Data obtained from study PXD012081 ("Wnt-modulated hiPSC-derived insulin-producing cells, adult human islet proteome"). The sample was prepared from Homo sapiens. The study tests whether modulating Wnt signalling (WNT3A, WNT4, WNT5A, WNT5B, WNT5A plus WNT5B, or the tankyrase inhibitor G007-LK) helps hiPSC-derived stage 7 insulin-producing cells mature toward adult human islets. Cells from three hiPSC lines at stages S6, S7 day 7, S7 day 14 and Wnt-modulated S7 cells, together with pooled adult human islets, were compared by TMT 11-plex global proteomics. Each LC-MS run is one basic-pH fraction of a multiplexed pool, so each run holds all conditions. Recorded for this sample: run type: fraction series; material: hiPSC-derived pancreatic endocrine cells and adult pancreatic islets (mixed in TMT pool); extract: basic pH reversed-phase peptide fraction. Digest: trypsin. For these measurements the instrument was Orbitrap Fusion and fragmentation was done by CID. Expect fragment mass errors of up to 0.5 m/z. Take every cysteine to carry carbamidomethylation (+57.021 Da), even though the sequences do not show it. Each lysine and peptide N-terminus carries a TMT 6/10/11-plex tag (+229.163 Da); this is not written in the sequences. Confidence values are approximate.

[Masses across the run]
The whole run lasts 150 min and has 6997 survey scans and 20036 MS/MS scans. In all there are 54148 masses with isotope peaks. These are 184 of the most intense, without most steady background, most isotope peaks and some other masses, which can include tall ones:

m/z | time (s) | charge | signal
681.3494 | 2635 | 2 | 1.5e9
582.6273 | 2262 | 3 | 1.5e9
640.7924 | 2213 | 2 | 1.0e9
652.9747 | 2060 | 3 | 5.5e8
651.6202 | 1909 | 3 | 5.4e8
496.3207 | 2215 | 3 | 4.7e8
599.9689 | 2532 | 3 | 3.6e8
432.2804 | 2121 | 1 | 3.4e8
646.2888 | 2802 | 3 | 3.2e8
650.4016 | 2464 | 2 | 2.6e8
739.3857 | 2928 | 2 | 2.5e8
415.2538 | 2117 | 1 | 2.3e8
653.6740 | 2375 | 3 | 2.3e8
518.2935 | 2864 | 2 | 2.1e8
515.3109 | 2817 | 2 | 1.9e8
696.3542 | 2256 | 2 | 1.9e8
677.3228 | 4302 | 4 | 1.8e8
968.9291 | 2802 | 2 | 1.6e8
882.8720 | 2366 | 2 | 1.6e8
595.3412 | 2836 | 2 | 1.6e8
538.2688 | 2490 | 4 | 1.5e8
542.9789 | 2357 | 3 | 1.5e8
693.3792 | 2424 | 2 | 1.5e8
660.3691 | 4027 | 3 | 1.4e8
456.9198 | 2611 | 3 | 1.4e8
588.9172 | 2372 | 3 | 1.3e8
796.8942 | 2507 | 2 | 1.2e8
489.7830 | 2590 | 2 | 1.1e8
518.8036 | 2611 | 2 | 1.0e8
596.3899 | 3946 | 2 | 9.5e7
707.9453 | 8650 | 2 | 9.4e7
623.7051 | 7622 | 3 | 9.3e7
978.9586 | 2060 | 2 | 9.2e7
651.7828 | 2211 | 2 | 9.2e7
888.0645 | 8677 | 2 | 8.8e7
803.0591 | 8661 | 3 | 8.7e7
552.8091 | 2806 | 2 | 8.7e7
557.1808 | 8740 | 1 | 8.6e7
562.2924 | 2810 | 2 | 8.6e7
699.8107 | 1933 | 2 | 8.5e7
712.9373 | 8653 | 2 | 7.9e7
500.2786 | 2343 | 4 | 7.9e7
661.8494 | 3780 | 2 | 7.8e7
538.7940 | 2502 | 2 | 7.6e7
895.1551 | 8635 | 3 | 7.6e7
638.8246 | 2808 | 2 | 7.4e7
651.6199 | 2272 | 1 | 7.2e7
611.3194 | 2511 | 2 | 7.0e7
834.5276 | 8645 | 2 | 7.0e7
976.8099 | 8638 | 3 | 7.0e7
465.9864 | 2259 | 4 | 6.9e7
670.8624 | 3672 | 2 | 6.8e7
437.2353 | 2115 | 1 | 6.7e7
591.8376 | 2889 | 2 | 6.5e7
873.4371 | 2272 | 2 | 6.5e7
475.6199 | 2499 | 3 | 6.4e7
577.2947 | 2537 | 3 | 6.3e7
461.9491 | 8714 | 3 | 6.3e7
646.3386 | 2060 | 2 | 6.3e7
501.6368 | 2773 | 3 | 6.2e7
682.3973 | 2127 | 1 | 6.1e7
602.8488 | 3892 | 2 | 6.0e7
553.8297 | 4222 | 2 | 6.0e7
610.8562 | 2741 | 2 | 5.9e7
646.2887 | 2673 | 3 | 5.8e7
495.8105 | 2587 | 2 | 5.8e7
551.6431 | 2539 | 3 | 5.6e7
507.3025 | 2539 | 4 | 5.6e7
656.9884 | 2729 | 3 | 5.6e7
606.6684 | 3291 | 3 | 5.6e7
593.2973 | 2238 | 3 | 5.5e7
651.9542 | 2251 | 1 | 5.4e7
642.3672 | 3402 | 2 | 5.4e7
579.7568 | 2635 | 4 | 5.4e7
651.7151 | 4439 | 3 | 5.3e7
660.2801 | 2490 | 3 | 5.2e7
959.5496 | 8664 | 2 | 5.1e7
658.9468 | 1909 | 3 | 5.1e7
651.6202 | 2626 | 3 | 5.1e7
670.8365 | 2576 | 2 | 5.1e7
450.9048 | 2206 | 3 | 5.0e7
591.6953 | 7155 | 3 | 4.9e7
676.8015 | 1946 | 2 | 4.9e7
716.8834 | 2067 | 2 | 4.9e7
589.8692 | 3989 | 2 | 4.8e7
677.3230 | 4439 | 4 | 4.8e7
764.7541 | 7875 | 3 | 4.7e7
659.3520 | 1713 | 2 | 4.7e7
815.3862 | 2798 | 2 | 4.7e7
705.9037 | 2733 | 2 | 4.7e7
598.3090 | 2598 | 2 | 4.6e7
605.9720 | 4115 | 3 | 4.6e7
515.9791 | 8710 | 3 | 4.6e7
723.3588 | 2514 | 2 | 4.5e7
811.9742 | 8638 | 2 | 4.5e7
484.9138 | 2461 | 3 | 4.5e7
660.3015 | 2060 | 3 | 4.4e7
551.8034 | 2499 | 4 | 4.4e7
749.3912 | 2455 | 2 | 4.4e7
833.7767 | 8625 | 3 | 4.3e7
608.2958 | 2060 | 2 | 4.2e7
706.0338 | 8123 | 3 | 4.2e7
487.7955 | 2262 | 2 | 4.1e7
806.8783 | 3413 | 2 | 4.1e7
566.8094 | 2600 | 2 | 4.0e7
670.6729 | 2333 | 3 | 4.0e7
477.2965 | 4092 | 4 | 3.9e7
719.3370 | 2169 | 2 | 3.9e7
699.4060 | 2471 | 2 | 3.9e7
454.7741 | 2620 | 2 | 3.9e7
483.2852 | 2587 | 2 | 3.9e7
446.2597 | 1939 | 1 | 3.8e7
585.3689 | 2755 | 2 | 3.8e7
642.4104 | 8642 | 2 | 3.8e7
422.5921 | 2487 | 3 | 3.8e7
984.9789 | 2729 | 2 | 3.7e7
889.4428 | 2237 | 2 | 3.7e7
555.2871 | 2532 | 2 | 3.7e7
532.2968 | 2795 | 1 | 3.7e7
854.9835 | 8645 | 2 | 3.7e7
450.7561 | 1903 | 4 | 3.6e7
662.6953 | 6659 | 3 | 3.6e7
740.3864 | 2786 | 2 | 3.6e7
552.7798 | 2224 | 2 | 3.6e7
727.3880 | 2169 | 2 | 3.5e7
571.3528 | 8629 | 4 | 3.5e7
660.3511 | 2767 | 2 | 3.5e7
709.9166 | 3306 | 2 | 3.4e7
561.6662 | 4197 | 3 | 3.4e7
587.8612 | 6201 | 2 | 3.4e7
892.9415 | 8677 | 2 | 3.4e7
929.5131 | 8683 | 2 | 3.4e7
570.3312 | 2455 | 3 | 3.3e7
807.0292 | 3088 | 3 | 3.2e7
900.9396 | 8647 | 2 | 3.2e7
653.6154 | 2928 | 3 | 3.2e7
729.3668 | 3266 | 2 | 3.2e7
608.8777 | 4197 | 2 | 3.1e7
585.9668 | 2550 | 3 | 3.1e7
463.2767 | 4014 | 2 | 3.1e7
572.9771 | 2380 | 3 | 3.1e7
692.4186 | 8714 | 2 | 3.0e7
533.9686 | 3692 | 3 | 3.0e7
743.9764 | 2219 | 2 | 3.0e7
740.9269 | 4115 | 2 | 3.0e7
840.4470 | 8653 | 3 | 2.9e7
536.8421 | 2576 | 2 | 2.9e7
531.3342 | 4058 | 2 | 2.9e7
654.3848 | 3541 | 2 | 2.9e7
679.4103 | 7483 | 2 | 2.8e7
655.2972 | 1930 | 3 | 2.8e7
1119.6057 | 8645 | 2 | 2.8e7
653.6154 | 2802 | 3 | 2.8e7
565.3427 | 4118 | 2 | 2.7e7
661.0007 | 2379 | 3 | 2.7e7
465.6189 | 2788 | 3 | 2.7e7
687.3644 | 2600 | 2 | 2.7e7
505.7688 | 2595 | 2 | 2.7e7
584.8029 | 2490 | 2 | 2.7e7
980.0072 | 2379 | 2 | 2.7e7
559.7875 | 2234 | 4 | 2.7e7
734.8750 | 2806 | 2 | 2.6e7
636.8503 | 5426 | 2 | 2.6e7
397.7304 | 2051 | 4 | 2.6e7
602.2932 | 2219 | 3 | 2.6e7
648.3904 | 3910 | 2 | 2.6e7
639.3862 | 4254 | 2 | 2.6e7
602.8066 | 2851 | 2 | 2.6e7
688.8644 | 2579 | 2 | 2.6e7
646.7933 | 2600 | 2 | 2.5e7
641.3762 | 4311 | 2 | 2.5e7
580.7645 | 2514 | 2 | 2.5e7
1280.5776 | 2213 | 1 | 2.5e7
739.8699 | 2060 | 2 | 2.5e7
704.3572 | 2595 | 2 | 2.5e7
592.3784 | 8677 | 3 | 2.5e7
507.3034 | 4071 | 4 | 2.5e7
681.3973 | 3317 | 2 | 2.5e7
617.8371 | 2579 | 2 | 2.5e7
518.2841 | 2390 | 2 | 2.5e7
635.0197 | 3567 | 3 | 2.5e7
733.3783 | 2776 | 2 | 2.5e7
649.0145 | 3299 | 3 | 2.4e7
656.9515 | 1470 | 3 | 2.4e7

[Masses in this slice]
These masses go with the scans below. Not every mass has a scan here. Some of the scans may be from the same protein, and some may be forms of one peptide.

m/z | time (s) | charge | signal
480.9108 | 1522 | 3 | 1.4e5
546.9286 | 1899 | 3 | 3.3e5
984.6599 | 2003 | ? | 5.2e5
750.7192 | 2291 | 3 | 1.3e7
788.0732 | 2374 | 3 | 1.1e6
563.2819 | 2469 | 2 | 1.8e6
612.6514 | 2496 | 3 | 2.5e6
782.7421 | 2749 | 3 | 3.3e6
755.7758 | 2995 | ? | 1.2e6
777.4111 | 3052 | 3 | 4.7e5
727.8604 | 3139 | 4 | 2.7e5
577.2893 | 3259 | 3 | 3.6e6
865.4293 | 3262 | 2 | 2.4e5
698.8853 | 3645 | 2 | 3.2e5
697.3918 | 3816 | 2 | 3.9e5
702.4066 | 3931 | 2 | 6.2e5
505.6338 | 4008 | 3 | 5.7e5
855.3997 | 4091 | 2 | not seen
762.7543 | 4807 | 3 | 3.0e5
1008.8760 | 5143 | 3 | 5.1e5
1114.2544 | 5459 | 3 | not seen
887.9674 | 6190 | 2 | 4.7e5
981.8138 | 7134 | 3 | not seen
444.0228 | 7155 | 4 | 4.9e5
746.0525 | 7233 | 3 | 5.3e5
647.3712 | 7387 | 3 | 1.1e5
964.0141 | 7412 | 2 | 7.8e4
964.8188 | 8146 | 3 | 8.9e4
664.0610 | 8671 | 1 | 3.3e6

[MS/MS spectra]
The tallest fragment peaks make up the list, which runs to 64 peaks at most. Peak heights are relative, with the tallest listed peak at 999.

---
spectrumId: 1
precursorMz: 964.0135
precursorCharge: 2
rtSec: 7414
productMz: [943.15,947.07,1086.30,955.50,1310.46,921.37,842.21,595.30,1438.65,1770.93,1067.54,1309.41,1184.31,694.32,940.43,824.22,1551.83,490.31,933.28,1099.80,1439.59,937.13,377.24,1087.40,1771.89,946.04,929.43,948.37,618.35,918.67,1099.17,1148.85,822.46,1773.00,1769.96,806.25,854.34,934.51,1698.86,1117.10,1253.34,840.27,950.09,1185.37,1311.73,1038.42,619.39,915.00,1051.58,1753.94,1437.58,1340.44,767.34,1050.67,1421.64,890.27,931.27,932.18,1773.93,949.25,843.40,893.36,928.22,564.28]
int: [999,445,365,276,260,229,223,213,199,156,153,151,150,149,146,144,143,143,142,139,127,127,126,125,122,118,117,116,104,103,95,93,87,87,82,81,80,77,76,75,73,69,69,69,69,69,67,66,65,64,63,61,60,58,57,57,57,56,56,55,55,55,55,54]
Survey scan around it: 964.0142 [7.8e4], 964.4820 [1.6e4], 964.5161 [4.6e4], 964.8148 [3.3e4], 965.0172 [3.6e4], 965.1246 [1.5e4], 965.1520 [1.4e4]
Leading candidate: FLQGGGTGSTGFVSNLR (90%)
Interpreted peaks:
- b13, 1438.65
- y14, 1309.41
- b2, 490.31
- b13 13C, 1439.59
- b1, 377.24
- b8-H2O, 929.43
- b3, 618.35
- a12, 1311.73
- y15, 1437.58
- b13-NH3, 1421.64
- b7, 890.27
- y8, 893.36

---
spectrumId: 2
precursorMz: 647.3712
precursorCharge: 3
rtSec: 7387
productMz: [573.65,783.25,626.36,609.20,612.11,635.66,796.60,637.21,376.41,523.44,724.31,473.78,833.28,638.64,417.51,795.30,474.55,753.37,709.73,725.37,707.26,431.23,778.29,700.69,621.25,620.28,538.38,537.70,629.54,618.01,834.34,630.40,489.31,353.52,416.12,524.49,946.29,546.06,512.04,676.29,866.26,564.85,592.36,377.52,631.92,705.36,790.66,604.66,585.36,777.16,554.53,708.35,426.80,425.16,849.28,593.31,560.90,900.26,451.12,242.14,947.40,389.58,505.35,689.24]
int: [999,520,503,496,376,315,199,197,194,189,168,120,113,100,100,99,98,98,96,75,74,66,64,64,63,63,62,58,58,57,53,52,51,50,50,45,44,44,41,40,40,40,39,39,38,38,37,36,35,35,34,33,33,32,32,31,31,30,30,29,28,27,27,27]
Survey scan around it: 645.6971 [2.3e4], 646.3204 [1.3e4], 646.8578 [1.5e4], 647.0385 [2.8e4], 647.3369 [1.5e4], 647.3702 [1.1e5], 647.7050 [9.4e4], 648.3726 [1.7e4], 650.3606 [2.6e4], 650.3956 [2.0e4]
Leading candidate: AYQLQLQAASNFK (99%)
Interpreted peaks:
- b8++, 573.65
- b12++, 783.25
- b9++, 609.20
- y3, 637.21
- y1, 376.41
- y2, 523.44
- y4, 724.31
- b6++, 473.78
- b5, 833.28
- y5, 795.30
- b11++, 709.73
- y4 13C, 725.37
- b5 13C, 834.34
- y2 13C, 524.49
- b6, 946.29
- y6, 866.26
- b3, 592.36
- y1 13C, 377.52
- b4, 705.36
- b6 13C, 947.40

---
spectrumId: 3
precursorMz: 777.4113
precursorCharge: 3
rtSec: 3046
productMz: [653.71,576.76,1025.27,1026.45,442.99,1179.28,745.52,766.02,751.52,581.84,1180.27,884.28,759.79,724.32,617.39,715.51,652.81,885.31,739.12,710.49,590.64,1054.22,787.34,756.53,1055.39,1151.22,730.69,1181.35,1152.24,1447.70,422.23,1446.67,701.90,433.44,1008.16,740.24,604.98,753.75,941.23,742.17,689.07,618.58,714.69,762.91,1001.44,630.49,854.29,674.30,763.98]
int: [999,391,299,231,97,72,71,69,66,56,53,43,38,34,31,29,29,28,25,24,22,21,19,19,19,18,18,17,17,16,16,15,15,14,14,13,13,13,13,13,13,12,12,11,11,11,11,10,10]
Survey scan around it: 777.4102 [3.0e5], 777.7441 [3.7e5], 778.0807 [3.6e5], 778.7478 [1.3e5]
Leading candidate: VGPP(ox)GSNGNPGPP(ox)GPP(ox)GPSGK (50%)
Interpreted peaks:
- y12++, 653.71
- y10++, 576.76
- b9, 1025.27
- b9 13C, 1026.45
- y7++, 442.99
- b11, 1179.28
- b11 13C, 1180.27
- y7, 884.28
- y4, 617.39
- y7 13C, 885.31
- y14++, 739.12
- y13++, 710.49
- y9, 1054.22
- y4 13C, 618.58

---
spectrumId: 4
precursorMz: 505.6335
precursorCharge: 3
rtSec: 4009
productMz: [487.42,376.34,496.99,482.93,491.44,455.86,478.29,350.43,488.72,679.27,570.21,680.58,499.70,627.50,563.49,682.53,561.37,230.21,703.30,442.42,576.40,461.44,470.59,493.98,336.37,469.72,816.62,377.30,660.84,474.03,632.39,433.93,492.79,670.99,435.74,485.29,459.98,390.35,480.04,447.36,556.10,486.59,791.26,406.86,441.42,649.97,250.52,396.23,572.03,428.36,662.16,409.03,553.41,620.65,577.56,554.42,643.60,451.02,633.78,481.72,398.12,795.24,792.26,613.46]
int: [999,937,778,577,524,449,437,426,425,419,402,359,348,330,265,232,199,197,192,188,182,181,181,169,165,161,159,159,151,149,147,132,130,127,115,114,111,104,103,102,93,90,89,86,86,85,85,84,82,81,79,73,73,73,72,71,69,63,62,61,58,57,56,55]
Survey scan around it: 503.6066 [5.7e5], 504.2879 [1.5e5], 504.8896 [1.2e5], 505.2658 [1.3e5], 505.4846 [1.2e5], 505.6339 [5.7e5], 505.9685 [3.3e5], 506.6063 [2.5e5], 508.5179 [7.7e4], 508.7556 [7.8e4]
Leading candidate: LRAEIAEIQSR (99%)
Interpreted peaks:
- b4++, 350.43
- b3, 570.21
- precursor-H2O+++, 499.70
- b9++, 627.50
- b8++, 563.49
- y6, 703.30
- b6++, 442.42
- y5, 632.39
- b10++, 670.99
- y4-H2O, 485.29
- b5++, 406.86
- y7++, 409.03
- b3-NH3, 553.41

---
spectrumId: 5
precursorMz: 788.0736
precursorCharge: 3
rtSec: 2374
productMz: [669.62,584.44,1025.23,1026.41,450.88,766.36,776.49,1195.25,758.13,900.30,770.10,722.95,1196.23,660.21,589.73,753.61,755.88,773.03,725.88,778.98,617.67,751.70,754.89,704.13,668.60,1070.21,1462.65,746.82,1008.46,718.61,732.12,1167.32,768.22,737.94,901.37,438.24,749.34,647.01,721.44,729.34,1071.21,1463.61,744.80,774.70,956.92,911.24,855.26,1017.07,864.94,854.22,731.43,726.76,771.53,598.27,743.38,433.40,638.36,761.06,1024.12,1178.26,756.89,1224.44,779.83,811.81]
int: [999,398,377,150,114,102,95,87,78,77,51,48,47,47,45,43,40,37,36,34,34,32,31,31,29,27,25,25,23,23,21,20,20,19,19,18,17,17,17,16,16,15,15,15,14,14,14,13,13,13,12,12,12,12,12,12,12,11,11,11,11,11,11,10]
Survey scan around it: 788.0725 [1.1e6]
Leading candidate: VGPP(ox)GSNGNP(ox)GPP(ox)GP(ox)P(ox)GPSGK (50%) / VGPP(ox)GSNGNP(ox)GPP(ox)GPP(ox)GP(ox)SGK (15%)
Positional isomers that this scan does not fully resolve.
Interpreted peaks (top candidate):
- y12++, 669.62
- y10++, 584.44
- b9, 1025.23
- b9 13C, 1026.41
- y7++, 450.88
- b11, 1195.25
- y7, 900.30
- b11 13C, 1196.23
- y12-H2O++, 660.21
- y14++, 754.89
- y9, 1070.21
- b14, 1462.65
- y10, 1167.32
- y7 13C, 901.37
- y9 13C, 1071.21
- b14 13C, 1463.61

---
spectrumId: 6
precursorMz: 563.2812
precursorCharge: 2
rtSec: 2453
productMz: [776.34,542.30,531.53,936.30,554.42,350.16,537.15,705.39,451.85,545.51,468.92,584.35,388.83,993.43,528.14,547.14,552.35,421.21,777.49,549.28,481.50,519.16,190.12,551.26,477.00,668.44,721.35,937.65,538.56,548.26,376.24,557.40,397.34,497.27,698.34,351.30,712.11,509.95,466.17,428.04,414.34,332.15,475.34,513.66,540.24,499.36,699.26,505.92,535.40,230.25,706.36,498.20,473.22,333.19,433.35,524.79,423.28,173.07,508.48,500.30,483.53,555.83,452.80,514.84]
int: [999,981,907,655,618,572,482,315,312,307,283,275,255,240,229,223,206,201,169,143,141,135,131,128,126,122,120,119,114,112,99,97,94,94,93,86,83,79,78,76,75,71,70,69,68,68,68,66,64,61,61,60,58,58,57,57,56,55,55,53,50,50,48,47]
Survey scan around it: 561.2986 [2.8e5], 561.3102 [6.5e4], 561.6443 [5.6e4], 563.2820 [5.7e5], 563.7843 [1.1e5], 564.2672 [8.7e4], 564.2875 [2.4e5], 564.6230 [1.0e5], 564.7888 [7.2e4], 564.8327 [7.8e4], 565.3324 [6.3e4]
Leading candidate: ALQYACGN (99%)
Interpreted peaks:
- b5, 776.34
- b3, 542.30
- b6, 936.30
- precursor-H2O++, 554.42
- y3, 350.16
- b4, 705.39
- y5, 584.35
- b7, 993.43
- y4, 421.21
- b5 13C, 777.49
- y2, 190.12
- y3 13C, 351.30
- y6, 712.11
- b2, 414.34
- y3-H2O, 332.15
- b4 13C, 706.36
- y2-NH3, 173.07

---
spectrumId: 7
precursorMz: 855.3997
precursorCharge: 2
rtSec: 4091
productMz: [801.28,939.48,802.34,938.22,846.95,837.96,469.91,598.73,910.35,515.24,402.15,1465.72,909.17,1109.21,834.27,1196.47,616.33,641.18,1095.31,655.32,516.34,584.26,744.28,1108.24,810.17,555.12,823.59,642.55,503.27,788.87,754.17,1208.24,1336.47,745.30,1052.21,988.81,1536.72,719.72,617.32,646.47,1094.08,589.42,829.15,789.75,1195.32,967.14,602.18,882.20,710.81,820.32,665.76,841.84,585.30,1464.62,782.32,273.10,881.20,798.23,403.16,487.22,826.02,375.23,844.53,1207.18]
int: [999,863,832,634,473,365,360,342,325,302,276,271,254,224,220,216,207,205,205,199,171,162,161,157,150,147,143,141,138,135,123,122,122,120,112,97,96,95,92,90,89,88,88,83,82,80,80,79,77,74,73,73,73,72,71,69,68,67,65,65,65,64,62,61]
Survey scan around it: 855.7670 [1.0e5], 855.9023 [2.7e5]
Leading candidate: no peptide assigned

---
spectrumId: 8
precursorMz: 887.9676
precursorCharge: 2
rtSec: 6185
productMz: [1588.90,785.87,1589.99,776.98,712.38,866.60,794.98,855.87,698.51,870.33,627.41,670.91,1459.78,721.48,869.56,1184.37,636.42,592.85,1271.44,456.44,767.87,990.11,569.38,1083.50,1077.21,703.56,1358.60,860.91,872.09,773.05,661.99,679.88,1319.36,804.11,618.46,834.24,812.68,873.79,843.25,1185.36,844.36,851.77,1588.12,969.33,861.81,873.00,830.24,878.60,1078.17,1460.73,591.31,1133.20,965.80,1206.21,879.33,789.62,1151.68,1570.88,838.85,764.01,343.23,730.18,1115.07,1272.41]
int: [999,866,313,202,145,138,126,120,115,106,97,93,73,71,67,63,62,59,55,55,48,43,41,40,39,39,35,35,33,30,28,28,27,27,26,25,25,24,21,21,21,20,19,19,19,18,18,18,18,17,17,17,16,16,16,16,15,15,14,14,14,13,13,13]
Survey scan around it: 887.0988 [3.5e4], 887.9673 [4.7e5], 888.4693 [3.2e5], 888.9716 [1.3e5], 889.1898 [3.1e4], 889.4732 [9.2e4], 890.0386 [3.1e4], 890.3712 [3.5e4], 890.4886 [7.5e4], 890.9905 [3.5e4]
Leading candidate: LIIESPSNTSSTEPA (99%)
Interpreted peaks:
- b13, 1588.90
- b13 13C, 1589.99
- b4, 698.51
- b12, 1459.78
- b2, 456.44
- b3, 569.38
- b8, 1083.50
- b11, 1358.60
- y13, 1319.36
- b12 13C, 1460.73

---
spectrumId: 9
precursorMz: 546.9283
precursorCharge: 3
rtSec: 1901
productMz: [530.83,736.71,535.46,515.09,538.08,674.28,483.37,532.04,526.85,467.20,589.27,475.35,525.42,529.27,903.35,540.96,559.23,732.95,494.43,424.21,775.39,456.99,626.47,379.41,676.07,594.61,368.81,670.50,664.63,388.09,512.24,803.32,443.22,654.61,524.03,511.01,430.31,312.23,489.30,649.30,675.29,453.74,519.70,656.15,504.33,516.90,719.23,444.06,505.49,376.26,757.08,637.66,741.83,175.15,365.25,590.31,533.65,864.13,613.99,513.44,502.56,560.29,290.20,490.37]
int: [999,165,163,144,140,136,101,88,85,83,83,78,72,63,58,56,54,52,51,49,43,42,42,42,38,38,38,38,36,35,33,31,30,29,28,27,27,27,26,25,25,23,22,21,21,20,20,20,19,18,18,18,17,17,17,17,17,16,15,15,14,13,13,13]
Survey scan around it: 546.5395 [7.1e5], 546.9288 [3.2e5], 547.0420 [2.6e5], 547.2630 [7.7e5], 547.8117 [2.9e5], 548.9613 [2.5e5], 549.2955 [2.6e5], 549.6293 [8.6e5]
Leading candidate: AEEDTQFNYHR (99%)
Interpreted peaks:
- b4, 674.28
- y7++, 483.37
- y4, 589.27
- y3, 475.35
- b6, 903.35
- b3, 559.23
- b10++, 732.95
- b5, 775.39
- y5++, 368.81
- b2, 430.31
- y2, 312.23
- b4 13C, 675.29
- y4 13C, 590.31
- b3 13C, 560.29

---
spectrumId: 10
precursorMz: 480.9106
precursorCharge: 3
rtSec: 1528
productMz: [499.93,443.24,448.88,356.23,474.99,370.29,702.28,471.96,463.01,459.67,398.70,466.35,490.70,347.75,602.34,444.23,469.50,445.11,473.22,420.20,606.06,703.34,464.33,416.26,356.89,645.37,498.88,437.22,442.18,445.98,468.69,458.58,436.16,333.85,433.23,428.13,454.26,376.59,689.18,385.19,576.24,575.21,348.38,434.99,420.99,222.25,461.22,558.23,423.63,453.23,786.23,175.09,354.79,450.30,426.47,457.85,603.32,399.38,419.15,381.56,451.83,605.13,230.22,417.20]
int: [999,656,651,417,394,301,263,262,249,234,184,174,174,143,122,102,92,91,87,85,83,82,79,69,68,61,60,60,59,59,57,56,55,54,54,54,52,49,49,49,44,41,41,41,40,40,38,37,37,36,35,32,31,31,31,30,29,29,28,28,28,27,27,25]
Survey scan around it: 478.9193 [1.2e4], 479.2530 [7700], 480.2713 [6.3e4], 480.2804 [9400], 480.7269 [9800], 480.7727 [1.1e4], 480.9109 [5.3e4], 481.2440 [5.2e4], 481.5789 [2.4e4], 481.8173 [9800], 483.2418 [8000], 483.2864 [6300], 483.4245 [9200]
Leading candidate: SVWHGSDPNGR (99%)
Interpreted peaks:
- b7++, 499.93
- y4, 443.24
- precursor-H2O+++, 474.99
- b4++, 370.29
- y7, 702.28
- b5++, 398.70
- b7-H2O++, 490.70
- b3, 602.34
- y4 13C, 444.23
- y8++, 420.20
- y7 13C, 703.34
- b2, 416.26
- y6, 645.37
- y5, 558.23
- y1, 175.09
- b3 13C, 603.32
- b2 13C, 417.20

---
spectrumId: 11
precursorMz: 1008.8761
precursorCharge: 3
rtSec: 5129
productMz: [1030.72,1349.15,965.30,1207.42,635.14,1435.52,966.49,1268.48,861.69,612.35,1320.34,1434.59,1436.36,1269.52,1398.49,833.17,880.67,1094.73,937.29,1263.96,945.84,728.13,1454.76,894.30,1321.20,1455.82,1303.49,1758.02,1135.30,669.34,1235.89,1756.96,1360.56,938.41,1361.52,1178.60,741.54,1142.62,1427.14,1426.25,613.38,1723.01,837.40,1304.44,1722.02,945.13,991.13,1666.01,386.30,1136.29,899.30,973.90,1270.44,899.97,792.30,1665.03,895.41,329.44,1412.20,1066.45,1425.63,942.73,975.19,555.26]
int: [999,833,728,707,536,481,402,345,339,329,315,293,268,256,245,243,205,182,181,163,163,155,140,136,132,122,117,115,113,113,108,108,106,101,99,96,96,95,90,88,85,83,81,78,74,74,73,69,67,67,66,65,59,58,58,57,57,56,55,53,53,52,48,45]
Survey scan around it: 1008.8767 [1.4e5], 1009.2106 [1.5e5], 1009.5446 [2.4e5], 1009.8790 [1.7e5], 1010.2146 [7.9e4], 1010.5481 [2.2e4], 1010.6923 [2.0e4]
Leading candidate: VGP(ox)P(ox)GPAGAP(ox)GPAGPLGEP(ox)GKEGPP(ox)GLR (60%) / VGPP(ox)GP(ox)AGAP(ox)GPAGPLGEP(ox)GKEGPP(ox)GLR (5%)
Positional isomers that this scan does not fully resolve.
Interpreted peaks (top candidate):
- y19++, 1030.72
- y27++, 1349.15
- b9, 965.30
- y24++ or b22++, 1207.42
- y10++, 635.14
- b9 13C, 966.49
- y10, 1268.48
- y15++, 861.69
- y6 or b4, 612.35
- y26++, 1320.34
- y10 13C, 1269.52
- y14++, 833.17
- y26+++, 880.67
- y21++, 1094.73
- y25++, 1263.96
- y17++, 945.84
- y12++, 728.13
- y12, 1454.76
- b8, 894.30
- y12 13C, 1455.82
- b13, 1303.49
- b18 13C, 1758.02
- b11, 1135.30
- b5, 669.34
- b23++, 1235.89
- b18, 1756.96
- b14, 1360.56
- b14 13C, 1361.52
- y23++, 1178.60
- y7, 741.54
- b21++, 1142.62
- b27++, 1426.25
- y15 13C, 1723.01
- b7, 837.40
- b13 13C, 1304.44
- y15, 1722.02
- y14 13C, 1666.01
- b2, 386.30
- b11 13C, 1136.29
- y18++, 973.90
- y14, 1665.03
- b8 13C, 895.41
- y20++, 1066.45
- y5, 555.26

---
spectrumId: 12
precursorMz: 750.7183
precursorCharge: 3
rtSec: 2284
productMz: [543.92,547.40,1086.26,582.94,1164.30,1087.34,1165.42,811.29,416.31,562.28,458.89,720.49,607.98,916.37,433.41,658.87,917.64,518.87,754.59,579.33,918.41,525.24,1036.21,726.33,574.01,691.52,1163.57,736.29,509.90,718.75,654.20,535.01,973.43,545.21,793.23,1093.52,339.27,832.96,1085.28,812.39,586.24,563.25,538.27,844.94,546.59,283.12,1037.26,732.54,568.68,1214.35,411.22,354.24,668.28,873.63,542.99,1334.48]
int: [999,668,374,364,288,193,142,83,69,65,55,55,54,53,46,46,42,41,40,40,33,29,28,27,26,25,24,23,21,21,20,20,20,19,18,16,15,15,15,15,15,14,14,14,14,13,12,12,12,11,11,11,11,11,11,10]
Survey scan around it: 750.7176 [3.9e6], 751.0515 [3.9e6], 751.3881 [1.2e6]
Leading candidate: GEP(ox)GPAGPQGAP(ox)GPAGEEGK (75%)
Interpreted peaks:
- y9++, 543.92
- b10++, 547.40
- y9, 1086.26
- b11++, 582.94
- b11, 1164.30
- y9 13C, 1087.34
- b11 13C, 1165.42
- b7, 811.29
- y3, 562.28
- y7++, 458.89
- y13++, 720.49
- y11++, 607.98
- y7, 916.37
- y2, 433.41
- b13-H2O++, 658.87
- y10++, 579.33
- b9, 1036.21
- a6, 726.33
- b6-H2O, 736.29
- y8, 973.43
- b7 13C, 812.39
- y3 13C, 563.25
- b9 13C, 1037.26

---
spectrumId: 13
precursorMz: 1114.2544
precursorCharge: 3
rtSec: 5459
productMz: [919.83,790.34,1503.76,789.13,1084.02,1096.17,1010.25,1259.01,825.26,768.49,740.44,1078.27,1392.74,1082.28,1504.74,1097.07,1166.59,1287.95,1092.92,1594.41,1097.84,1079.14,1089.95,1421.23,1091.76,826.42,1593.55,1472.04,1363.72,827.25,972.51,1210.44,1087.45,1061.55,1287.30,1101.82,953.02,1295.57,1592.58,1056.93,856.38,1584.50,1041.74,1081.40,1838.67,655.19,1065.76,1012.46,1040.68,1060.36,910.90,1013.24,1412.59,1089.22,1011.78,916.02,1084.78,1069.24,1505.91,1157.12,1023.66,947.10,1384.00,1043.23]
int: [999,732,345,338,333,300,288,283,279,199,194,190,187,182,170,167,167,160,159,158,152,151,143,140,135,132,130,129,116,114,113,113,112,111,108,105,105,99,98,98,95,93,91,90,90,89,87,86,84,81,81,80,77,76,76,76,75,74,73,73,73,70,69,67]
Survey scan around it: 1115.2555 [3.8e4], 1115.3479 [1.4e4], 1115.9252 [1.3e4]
Leading candidate: GLTGPIGPP(ox)GPAGANGEKGEVGPP(ox)GPAGSAGAR (35%)
Interpreted peaks:
- y18++, 919.83
- y12, 1010.25
- y26++, 1259.01
- b7, 825.26
- b6, 768.49
- a6, 740.44
- b21++, 1166.59
- y30++, 1421.23
- b7 13C, 826.42
- y25++, 1210.44
- y27++, 1287.30
- y15, 1295.57
- y10, 856.38
- y18, 1838.67
- b5, 655.19
- y20++, 1012.46
- y18-H2O++, 910.90
- b21-H2O++, 1157.12
- b18++, 1023.66
- b19-H2O++, 1043.23

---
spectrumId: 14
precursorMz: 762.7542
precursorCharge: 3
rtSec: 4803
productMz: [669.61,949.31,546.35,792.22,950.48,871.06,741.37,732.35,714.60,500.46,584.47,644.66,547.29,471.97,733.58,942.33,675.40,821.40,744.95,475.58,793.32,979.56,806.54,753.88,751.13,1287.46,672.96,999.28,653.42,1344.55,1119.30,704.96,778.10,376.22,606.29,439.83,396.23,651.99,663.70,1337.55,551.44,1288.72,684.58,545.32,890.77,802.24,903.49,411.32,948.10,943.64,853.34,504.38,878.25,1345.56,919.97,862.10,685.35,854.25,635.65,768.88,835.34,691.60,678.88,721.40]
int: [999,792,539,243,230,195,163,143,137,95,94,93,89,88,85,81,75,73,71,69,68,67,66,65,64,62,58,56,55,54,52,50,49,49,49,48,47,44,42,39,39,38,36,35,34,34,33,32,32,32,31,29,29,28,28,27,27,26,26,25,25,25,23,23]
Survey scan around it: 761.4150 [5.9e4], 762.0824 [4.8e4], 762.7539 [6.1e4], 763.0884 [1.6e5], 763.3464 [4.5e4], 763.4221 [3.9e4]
Leading candidate: VGPP(ox)GPAGAP(ox)GPAGPLGEP(ox)GK (70%)
Interpreted peaks:
- y12++, 669.61
- b9, 949.31
- y3, 546.35
- b9 13C, 950.48
- b18++, 871.06
- y5, 732.35
- y8++, 500.46
- y10++, 584.47
- b13++, 644.66
- y3 13C, 547.29
- y7++, 471.97
- y4, 675.40
- b7, 821.40
- y20++, 979.56
- b17++, 806.54
- b14++, 672.96
- b5, 653.42
- b14, 1344.55
- y13++, 704.96
- y1, 376.22
- y12, 1337.55
- b14 13C, 1345.56
- b15++, 721.40

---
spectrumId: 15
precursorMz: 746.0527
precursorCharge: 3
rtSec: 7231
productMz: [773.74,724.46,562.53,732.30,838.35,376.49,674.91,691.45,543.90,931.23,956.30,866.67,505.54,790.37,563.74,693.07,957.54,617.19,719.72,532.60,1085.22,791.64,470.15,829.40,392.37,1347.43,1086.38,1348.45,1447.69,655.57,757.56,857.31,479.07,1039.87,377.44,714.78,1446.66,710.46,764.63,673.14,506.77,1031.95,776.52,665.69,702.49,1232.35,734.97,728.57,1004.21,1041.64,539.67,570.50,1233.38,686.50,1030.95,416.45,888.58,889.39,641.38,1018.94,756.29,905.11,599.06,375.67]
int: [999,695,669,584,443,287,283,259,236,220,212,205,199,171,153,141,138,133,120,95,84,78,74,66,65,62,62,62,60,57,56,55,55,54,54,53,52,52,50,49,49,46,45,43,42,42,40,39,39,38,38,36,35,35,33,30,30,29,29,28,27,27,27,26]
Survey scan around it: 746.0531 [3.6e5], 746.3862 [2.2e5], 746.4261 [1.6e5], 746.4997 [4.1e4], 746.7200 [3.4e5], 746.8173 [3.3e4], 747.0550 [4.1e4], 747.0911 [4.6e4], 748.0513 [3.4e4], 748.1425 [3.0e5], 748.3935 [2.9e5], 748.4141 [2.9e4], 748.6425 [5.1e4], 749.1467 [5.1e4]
Leading candidate: SVGD(-h2o)GETVEFDVVEGEK (70%) / SVGDGE(-h2o)TVEFDVVEGEK (5%) / SVGDGET(-h2o)VEFDVVEGEK (5%)
Positional isomers that this scan does not fully resolve.
Interpreted peaks (top candidate):
- b13++, 773.74
- y3, 562.53
- y11-H2O++ or y11-NH3++, 732.30
- b14++, 838.35
- y1, 376.49
- y4, 691.45
- b16++, 931.23
- b8, 956.30
- b15++, 866.67
- y2, 505.54
- y5, 790.37
- b10++, 617.19
- y1 13C, 377.44
- b12, 1446.66
- b4, 570.50
- b2, 416.45
- b6, 756.29

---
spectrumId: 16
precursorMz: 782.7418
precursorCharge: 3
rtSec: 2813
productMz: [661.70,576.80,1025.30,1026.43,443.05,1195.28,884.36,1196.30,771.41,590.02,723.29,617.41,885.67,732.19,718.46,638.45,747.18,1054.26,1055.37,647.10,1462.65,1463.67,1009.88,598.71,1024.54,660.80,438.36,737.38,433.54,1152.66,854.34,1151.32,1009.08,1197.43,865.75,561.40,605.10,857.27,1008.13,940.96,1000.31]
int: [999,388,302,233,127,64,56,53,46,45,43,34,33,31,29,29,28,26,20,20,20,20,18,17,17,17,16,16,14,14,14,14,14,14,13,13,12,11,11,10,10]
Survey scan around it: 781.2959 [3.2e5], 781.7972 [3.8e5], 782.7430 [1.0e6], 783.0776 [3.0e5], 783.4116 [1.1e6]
Leading candidate: VGPP(ox)GSNGNP(ox)GPP(ox)GPP(ox)GPSGK (35%) / VGPP(ox)GSNGNP(ox)GPP(ox)GP(ox)PGPSGK (35%)
Positional isomers that this scan does not fully resolve.
Interpreted peaks (top candidate):
- y12++, 661.70
- y10++, 576.80
- b9, 1025.30
- b9 13C, 1026.43
- y7++, 443.05
- b11, 1195.28
- y7, 884.36
- b11 13C, 1196.30
- b15-H2O++, 771.41
- y4, 617.41
- b14++, 732.19
- y13++, 718.46
- y14++, 747.18
- y9, 1054.26
- y9 13C, 1055.37
- b14, 1462.65
- b14 13C, 1463.67

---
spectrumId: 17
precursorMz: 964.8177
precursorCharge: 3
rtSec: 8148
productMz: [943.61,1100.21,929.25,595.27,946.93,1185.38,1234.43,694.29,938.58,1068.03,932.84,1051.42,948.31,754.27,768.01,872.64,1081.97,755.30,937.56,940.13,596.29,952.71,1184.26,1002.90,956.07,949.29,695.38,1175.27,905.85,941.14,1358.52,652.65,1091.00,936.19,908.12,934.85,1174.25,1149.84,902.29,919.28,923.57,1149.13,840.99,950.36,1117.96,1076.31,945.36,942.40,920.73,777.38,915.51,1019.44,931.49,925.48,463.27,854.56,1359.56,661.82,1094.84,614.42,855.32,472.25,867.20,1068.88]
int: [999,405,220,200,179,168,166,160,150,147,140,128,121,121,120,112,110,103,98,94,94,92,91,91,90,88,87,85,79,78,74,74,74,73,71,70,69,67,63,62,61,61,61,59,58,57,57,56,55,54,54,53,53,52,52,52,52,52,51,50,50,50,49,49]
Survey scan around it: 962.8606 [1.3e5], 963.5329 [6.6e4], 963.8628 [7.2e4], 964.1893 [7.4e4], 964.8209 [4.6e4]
Leading candidate: not identified

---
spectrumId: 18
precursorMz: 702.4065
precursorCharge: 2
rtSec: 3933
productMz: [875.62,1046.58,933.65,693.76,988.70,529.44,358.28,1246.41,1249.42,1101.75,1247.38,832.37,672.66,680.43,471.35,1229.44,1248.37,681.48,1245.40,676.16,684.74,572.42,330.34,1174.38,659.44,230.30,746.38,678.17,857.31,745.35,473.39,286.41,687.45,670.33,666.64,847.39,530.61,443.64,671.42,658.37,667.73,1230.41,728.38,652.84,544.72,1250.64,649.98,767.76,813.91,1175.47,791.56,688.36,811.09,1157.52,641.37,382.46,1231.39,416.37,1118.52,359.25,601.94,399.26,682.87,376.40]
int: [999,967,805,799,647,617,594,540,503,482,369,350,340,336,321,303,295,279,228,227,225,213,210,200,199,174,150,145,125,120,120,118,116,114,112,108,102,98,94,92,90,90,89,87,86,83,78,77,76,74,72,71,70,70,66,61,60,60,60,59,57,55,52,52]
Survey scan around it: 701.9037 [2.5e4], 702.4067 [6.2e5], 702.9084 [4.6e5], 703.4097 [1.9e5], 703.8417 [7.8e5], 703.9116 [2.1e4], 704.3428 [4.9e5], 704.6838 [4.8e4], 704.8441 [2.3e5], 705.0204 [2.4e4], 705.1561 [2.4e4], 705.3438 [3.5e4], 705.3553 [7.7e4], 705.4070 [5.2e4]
Leading candidate: QLTSSELLQR (99%)
Interpreted peaks:
- b6, 875.62
- y9, 1046.58
- y8, 933.65
- precursor-H2O++, 693.76
- b7, 988.70
- y4, 529.44
- b1, 358.28
- b8, 1101.75
- y7, 832.37
- b2, 471.35
- b3, 572.42
- a1, 330.34
- b4, 659.44
- b5, 746.38
- y6, 745.35
- y4 13C, 530.61
- y5, 658.37
- b5-H2O or y6-NH3, 728.38
- y3, 416.37
- b1 13C, 359.25
- y3-NH3, 399.26

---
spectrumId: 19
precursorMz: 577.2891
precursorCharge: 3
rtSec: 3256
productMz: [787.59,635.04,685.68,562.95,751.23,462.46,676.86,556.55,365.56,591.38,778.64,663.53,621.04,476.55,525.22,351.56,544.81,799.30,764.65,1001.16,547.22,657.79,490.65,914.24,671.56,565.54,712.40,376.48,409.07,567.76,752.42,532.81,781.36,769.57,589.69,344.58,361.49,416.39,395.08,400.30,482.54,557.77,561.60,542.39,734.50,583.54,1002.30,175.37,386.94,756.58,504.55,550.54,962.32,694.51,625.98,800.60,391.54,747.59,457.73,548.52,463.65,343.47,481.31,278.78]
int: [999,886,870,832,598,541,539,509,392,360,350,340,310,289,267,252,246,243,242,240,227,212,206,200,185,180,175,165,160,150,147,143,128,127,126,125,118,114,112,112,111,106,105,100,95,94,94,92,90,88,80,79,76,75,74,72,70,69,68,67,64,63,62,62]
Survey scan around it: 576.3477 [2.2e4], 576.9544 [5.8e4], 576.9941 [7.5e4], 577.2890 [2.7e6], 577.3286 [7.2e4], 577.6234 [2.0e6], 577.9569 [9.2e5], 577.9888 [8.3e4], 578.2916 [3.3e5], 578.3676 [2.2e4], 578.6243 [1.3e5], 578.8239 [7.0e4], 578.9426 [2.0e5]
Leading candidate: RLTESYCETWR (99%)
Interpreted peaks:
- b8++, 635.04
- b9++, 685.68
- y5, 751.23
- y3, 462.46
- b4++, 365.56
- y4, 591.38
- b10++, 778.64
- y7, 1001.16
- b6++, 490.65
- y6, 914.24
- y8++, 565.54
- b4-NH3, 712.40
- y5++, 376.48
- b5++, 409.07
- y5 13C, 752.42
- y7 13C, 1002.30
- y6++, 457.73
- y3 13C, 463.65

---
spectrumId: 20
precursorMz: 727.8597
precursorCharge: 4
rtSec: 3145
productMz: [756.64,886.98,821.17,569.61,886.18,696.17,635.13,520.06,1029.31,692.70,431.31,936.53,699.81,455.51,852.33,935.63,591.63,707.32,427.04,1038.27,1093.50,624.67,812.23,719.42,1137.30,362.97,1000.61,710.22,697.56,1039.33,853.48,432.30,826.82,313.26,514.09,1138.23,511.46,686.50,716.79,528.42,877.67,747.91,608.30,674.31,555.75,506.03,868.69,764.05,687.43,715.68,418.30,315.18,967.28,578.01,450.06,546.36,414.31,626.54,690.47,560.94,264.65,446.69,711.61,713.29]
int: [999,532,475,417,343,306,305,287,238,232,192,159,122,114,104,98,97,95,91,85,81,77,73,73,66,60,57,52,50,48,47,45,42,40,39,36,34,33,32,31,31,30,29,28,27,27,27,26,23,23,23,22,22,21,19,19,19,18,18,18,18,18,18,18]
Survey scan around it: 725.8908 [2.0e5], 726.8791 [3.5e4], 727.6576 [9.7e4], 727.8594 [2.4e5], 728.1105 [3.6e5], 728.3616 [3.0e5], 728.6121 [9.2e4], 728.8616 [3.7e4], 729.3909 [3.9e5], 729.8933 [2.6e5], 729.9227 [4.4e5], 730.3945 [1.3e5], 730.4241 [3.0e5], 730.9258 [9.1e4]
Leading candidate: SNPPVQGEVMEGADNQGAGEQGRPVR (99%)
Interpreted peaks:
- y15++, 756.64
- y16++ or b14++, 821.17
- y17++, 886.18
- y12++ or b10++, 635.13
- y20++, 1029.31
- y13++, 692.70
- b2, 431.31
- b6, 852.33
- y18++, 935.63
- b5-NH3, 707.32
- b8, 1038.27
- y21++, 1093.50
- b8 13C, 1039.33
- b6 13C, 853.48
- b2 13C, 432.30

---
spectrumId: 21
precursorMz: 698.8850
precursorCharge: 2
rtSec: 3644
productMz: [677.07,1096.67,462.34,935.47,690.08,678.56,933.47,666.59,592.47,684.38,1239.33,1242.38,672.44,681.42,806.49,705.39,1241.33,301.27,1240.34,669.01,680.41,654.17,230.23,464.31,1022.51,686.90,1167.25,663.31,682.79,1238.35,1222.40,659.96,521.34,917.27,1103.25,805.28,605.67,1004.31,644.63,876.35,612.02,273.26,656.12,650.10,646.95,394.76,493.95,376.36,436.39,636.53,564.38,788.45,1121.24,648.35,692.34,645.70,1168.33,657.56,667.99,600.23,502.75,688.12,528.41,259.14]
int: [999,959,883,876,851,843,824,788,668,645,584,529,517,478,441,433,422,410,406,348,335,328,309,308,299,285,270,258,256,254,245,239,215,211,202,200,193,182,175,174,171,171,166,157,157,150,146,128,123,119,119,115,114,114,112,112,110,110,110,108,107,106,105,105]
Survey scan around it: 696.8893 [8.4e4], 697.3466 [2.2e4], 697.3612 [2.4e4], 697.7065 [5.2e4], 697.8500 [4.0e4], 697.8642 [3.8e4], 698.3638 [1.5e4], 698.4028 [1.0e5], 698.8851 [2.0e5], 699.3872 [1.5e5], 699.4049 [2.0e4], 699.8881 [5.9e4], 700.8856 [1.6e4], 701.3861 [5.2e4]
Leading candidate: AYGALTESVTR (99%)
Interpreted peaks:
- y10, 1096.67
- y4, 462.34
- b7, 935.47
- precursor-H2O++, 690.08
- y9, 933.47
- b4, 592.47
- b6, 806.49
- b5, 705.39
- b1, 301.27
- b2, 464.31
- b8, 1022.51
- b3, 521.34
- y7, 805.28
- y8, 876.35
- a1, 273.26
- a2, 436.39
- a4, 564.38
- b6-H2O or y7-NH3, 788.45
- y6, 692.34
- y2-NH3, 259.14

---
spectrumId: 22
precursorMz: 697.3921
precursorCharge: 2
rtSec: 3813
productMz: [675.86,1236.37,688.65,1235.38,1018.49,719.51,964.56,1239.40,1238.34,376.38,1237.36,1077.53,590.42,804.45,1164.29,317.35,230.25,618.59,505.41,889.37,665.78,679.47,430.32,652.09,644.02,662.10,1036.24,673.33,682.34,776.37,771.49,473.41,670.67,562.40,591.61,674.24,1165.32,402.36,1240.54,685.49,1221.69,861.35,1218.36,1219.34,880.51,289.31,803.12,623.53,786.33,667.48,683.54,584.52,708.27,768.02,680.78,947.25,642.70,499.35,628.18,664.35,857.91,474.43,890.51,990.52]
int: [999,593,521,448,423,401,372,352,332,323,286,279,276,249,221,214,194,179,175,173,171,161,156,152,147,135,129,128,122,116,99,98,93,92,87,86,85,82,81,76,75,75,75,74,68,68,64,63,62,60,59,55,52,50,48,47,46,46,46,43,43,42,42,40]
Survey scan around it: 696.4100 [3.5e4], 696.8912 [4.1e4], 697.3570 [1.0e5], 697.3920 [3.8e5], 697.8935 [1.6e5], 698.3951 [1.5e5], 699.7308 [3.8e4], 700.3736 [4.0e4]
Leading candidate: SLCEGLEK (99%)
Interpreted peaks:
- y4, 675.86
- precursor-H2O++, 688.65
- b7, 1018.49
- b4, 719.51
- y6, 964.56
- y1, 376.38
- y7, 1077.53
- b3, 590.42
- y5, 804.45
- b1, 317.35
- y3, 618.59
- y2, 505.41
- b6, 889.37
- b2, 430.32
- b5, 776.37
- a3, 562.40
- b3 13C, 591.61
- a2, 402.36
- a1, 289.31
- b6 13C, 890.51
- a7, 990.52

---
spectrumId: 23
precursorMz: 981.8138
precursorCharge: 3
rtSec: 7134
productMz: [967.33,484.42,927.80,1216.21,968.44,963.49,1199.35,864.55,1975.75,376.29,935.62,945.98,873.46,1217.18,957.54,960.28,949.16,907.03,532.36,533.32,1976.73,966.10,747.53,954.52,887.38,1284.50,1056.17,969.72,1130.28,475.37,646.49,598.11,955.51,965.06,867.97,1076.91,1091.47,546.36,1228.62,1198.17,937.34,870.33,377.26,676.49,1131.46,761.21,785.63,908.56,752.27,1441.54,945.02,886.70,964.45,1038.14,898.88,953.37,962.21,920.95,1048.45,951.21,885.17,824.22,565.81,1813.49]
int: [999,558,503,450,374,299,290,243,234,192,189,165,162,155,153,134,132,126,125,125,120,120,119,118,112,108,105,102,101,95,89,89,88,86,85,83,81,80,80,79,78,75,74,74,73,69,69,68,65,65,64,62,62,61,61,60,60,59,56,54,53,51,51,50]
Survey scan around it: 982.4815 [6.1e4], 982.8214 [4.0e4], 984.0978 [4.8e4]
Leading candidate: ICYSDTSCPQEDQYPPNIAVK (99%)
Interpreted peaks:
- y7, 967.33
- y7++, 484.42
- b8, 1216.21
- y7 13C, 968.44
- b18++, 1199.35
- y13++, 864.55
- y1, 376.29
- b8 13C, 1217.18
- b13++, 907.03
- b20++, 1284.50
- b7, 1056.17
- y8 or y18-H2O++, 1130.28
- y2, 475.37
- b16-H2O++, 1076.91
- y3, 546.36
- y6, 870.33
- b11++, 785.63
- y11++, 752.27
- b10, 1441.54
- b6-H2O, 951.21
- y8++, 565.81
- b13, 1813.49

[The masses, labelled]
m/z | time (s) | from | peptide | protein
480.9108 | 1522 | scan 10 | SVWHGSDPNGR | COL18A1
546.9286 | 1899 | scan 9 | AEEDTQFNYHR | SMC1A
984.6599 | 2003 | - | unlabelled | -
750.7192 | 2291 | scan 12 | GEP(ox)GPAGPQGAP(ox)GPAGEEGK (uncertain) | COL2A1, if the peptide is right
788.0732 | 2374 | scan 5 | VGPP(ox)GSNGNP(ox)GPP(ox)GP(ox)P(ox)GPSGK (only a guess) | COL2A1, if the peptide is right
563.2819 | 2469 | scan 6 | ALQYACGN | SMC1A
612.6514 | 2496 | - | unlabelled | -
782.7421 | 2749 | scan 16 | VGPP(ox)GSNGNP(ox)GPP(ox)GPP(ox)GPSGK (only a guess) | COL2A1, if the peptide is right
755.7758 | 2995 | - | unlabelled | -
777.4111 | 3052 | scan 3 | VGPP(ox)GSNGNPGPP(ox)GPP(ox)GPSGK (uncertain) | COL2A1, if the peptide is right
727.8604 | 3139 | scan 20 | SNPPVQGEVMEGADNQGAGEQGRPVR | YBX1
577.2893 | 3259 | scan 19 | RLTESYCETWR | COL18A1
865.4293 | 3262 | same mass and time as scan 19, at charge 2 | RLTESYCETWR | COL18A1
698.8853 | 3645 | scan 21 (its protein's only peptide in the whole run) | AYGALTESVTR | MAP3K3 (rests on one peptide)
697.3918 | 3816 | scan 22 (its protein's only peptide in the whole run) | SLCEGLEK | PIGA (rests on one peptide)
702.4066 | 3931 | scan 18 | QLTSSELLQR | PIAS4
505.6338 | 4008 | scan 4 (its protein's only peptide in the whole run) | LRAEIAEIQSR | RALBP1 (rests on one peptide)
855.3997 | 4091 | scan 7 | unlabelled | -
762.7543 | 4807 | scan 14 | VGPP(ox)GPAGAP(ox)GPAGPLGEP(ox)GK (uncertain) | COL5A2, if the peptide is right
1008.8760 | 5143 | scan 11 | VGP(ox)P(ox)GPAGAP(ox)GPAGPLGEP(ox)GKEGPP(ox)GLR (uncertain) | COL5A2, if the peptide is right
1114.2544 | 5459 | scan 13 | GLTGPIGPP(ox)GPAGANGEKGEVGPP(ox)GPAGSAGAR (only a guess) | COL2A1, if the peptide is right
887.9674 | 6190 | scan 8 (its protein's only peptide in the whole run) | LIIESPSNTSSTEPA | COIL (rests on one peptide)
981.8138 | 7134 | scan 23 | ICYSDTSCPQEDQYPPNIAVK | PIAS4
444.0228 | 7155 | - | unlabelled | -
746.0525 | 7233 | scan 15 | SVGD(-h2o)GETVEFDVVEGEK (uncertain) | YBX1 (or a close relative), if the peptide is right
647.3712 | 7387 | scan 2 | AYQLQLQAASNFK | CSNK2B
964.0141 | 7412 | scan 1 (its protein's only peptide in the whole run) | FLQGGGTGSTGFVSNLR | ABCB6 (rests on one peptide)
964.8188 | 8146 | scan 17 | unlabelled | -
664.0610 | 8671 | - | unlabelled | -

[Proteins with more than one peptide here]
- Scans 6 and 9: 2 peptides of Structural maintenance of chromosomes protein 1A (SMC1A, Q14683). These scans cover residues 178-188 and 608-615 of its 1233 residues.
- Scans 10 and 19: 2 peptides of Collagen alpha-1(XVIII) chain (COL18A1, P39060). These scans cover residues 1689-1710 of its 1754 residues.
- Scans 18 and 23: 2 peptides of E3 SUMO-protein ligase PIAS4 (PIAS4, Q8N2W9). These scans cover residues 195-215 and 278-287 of its 510 residues.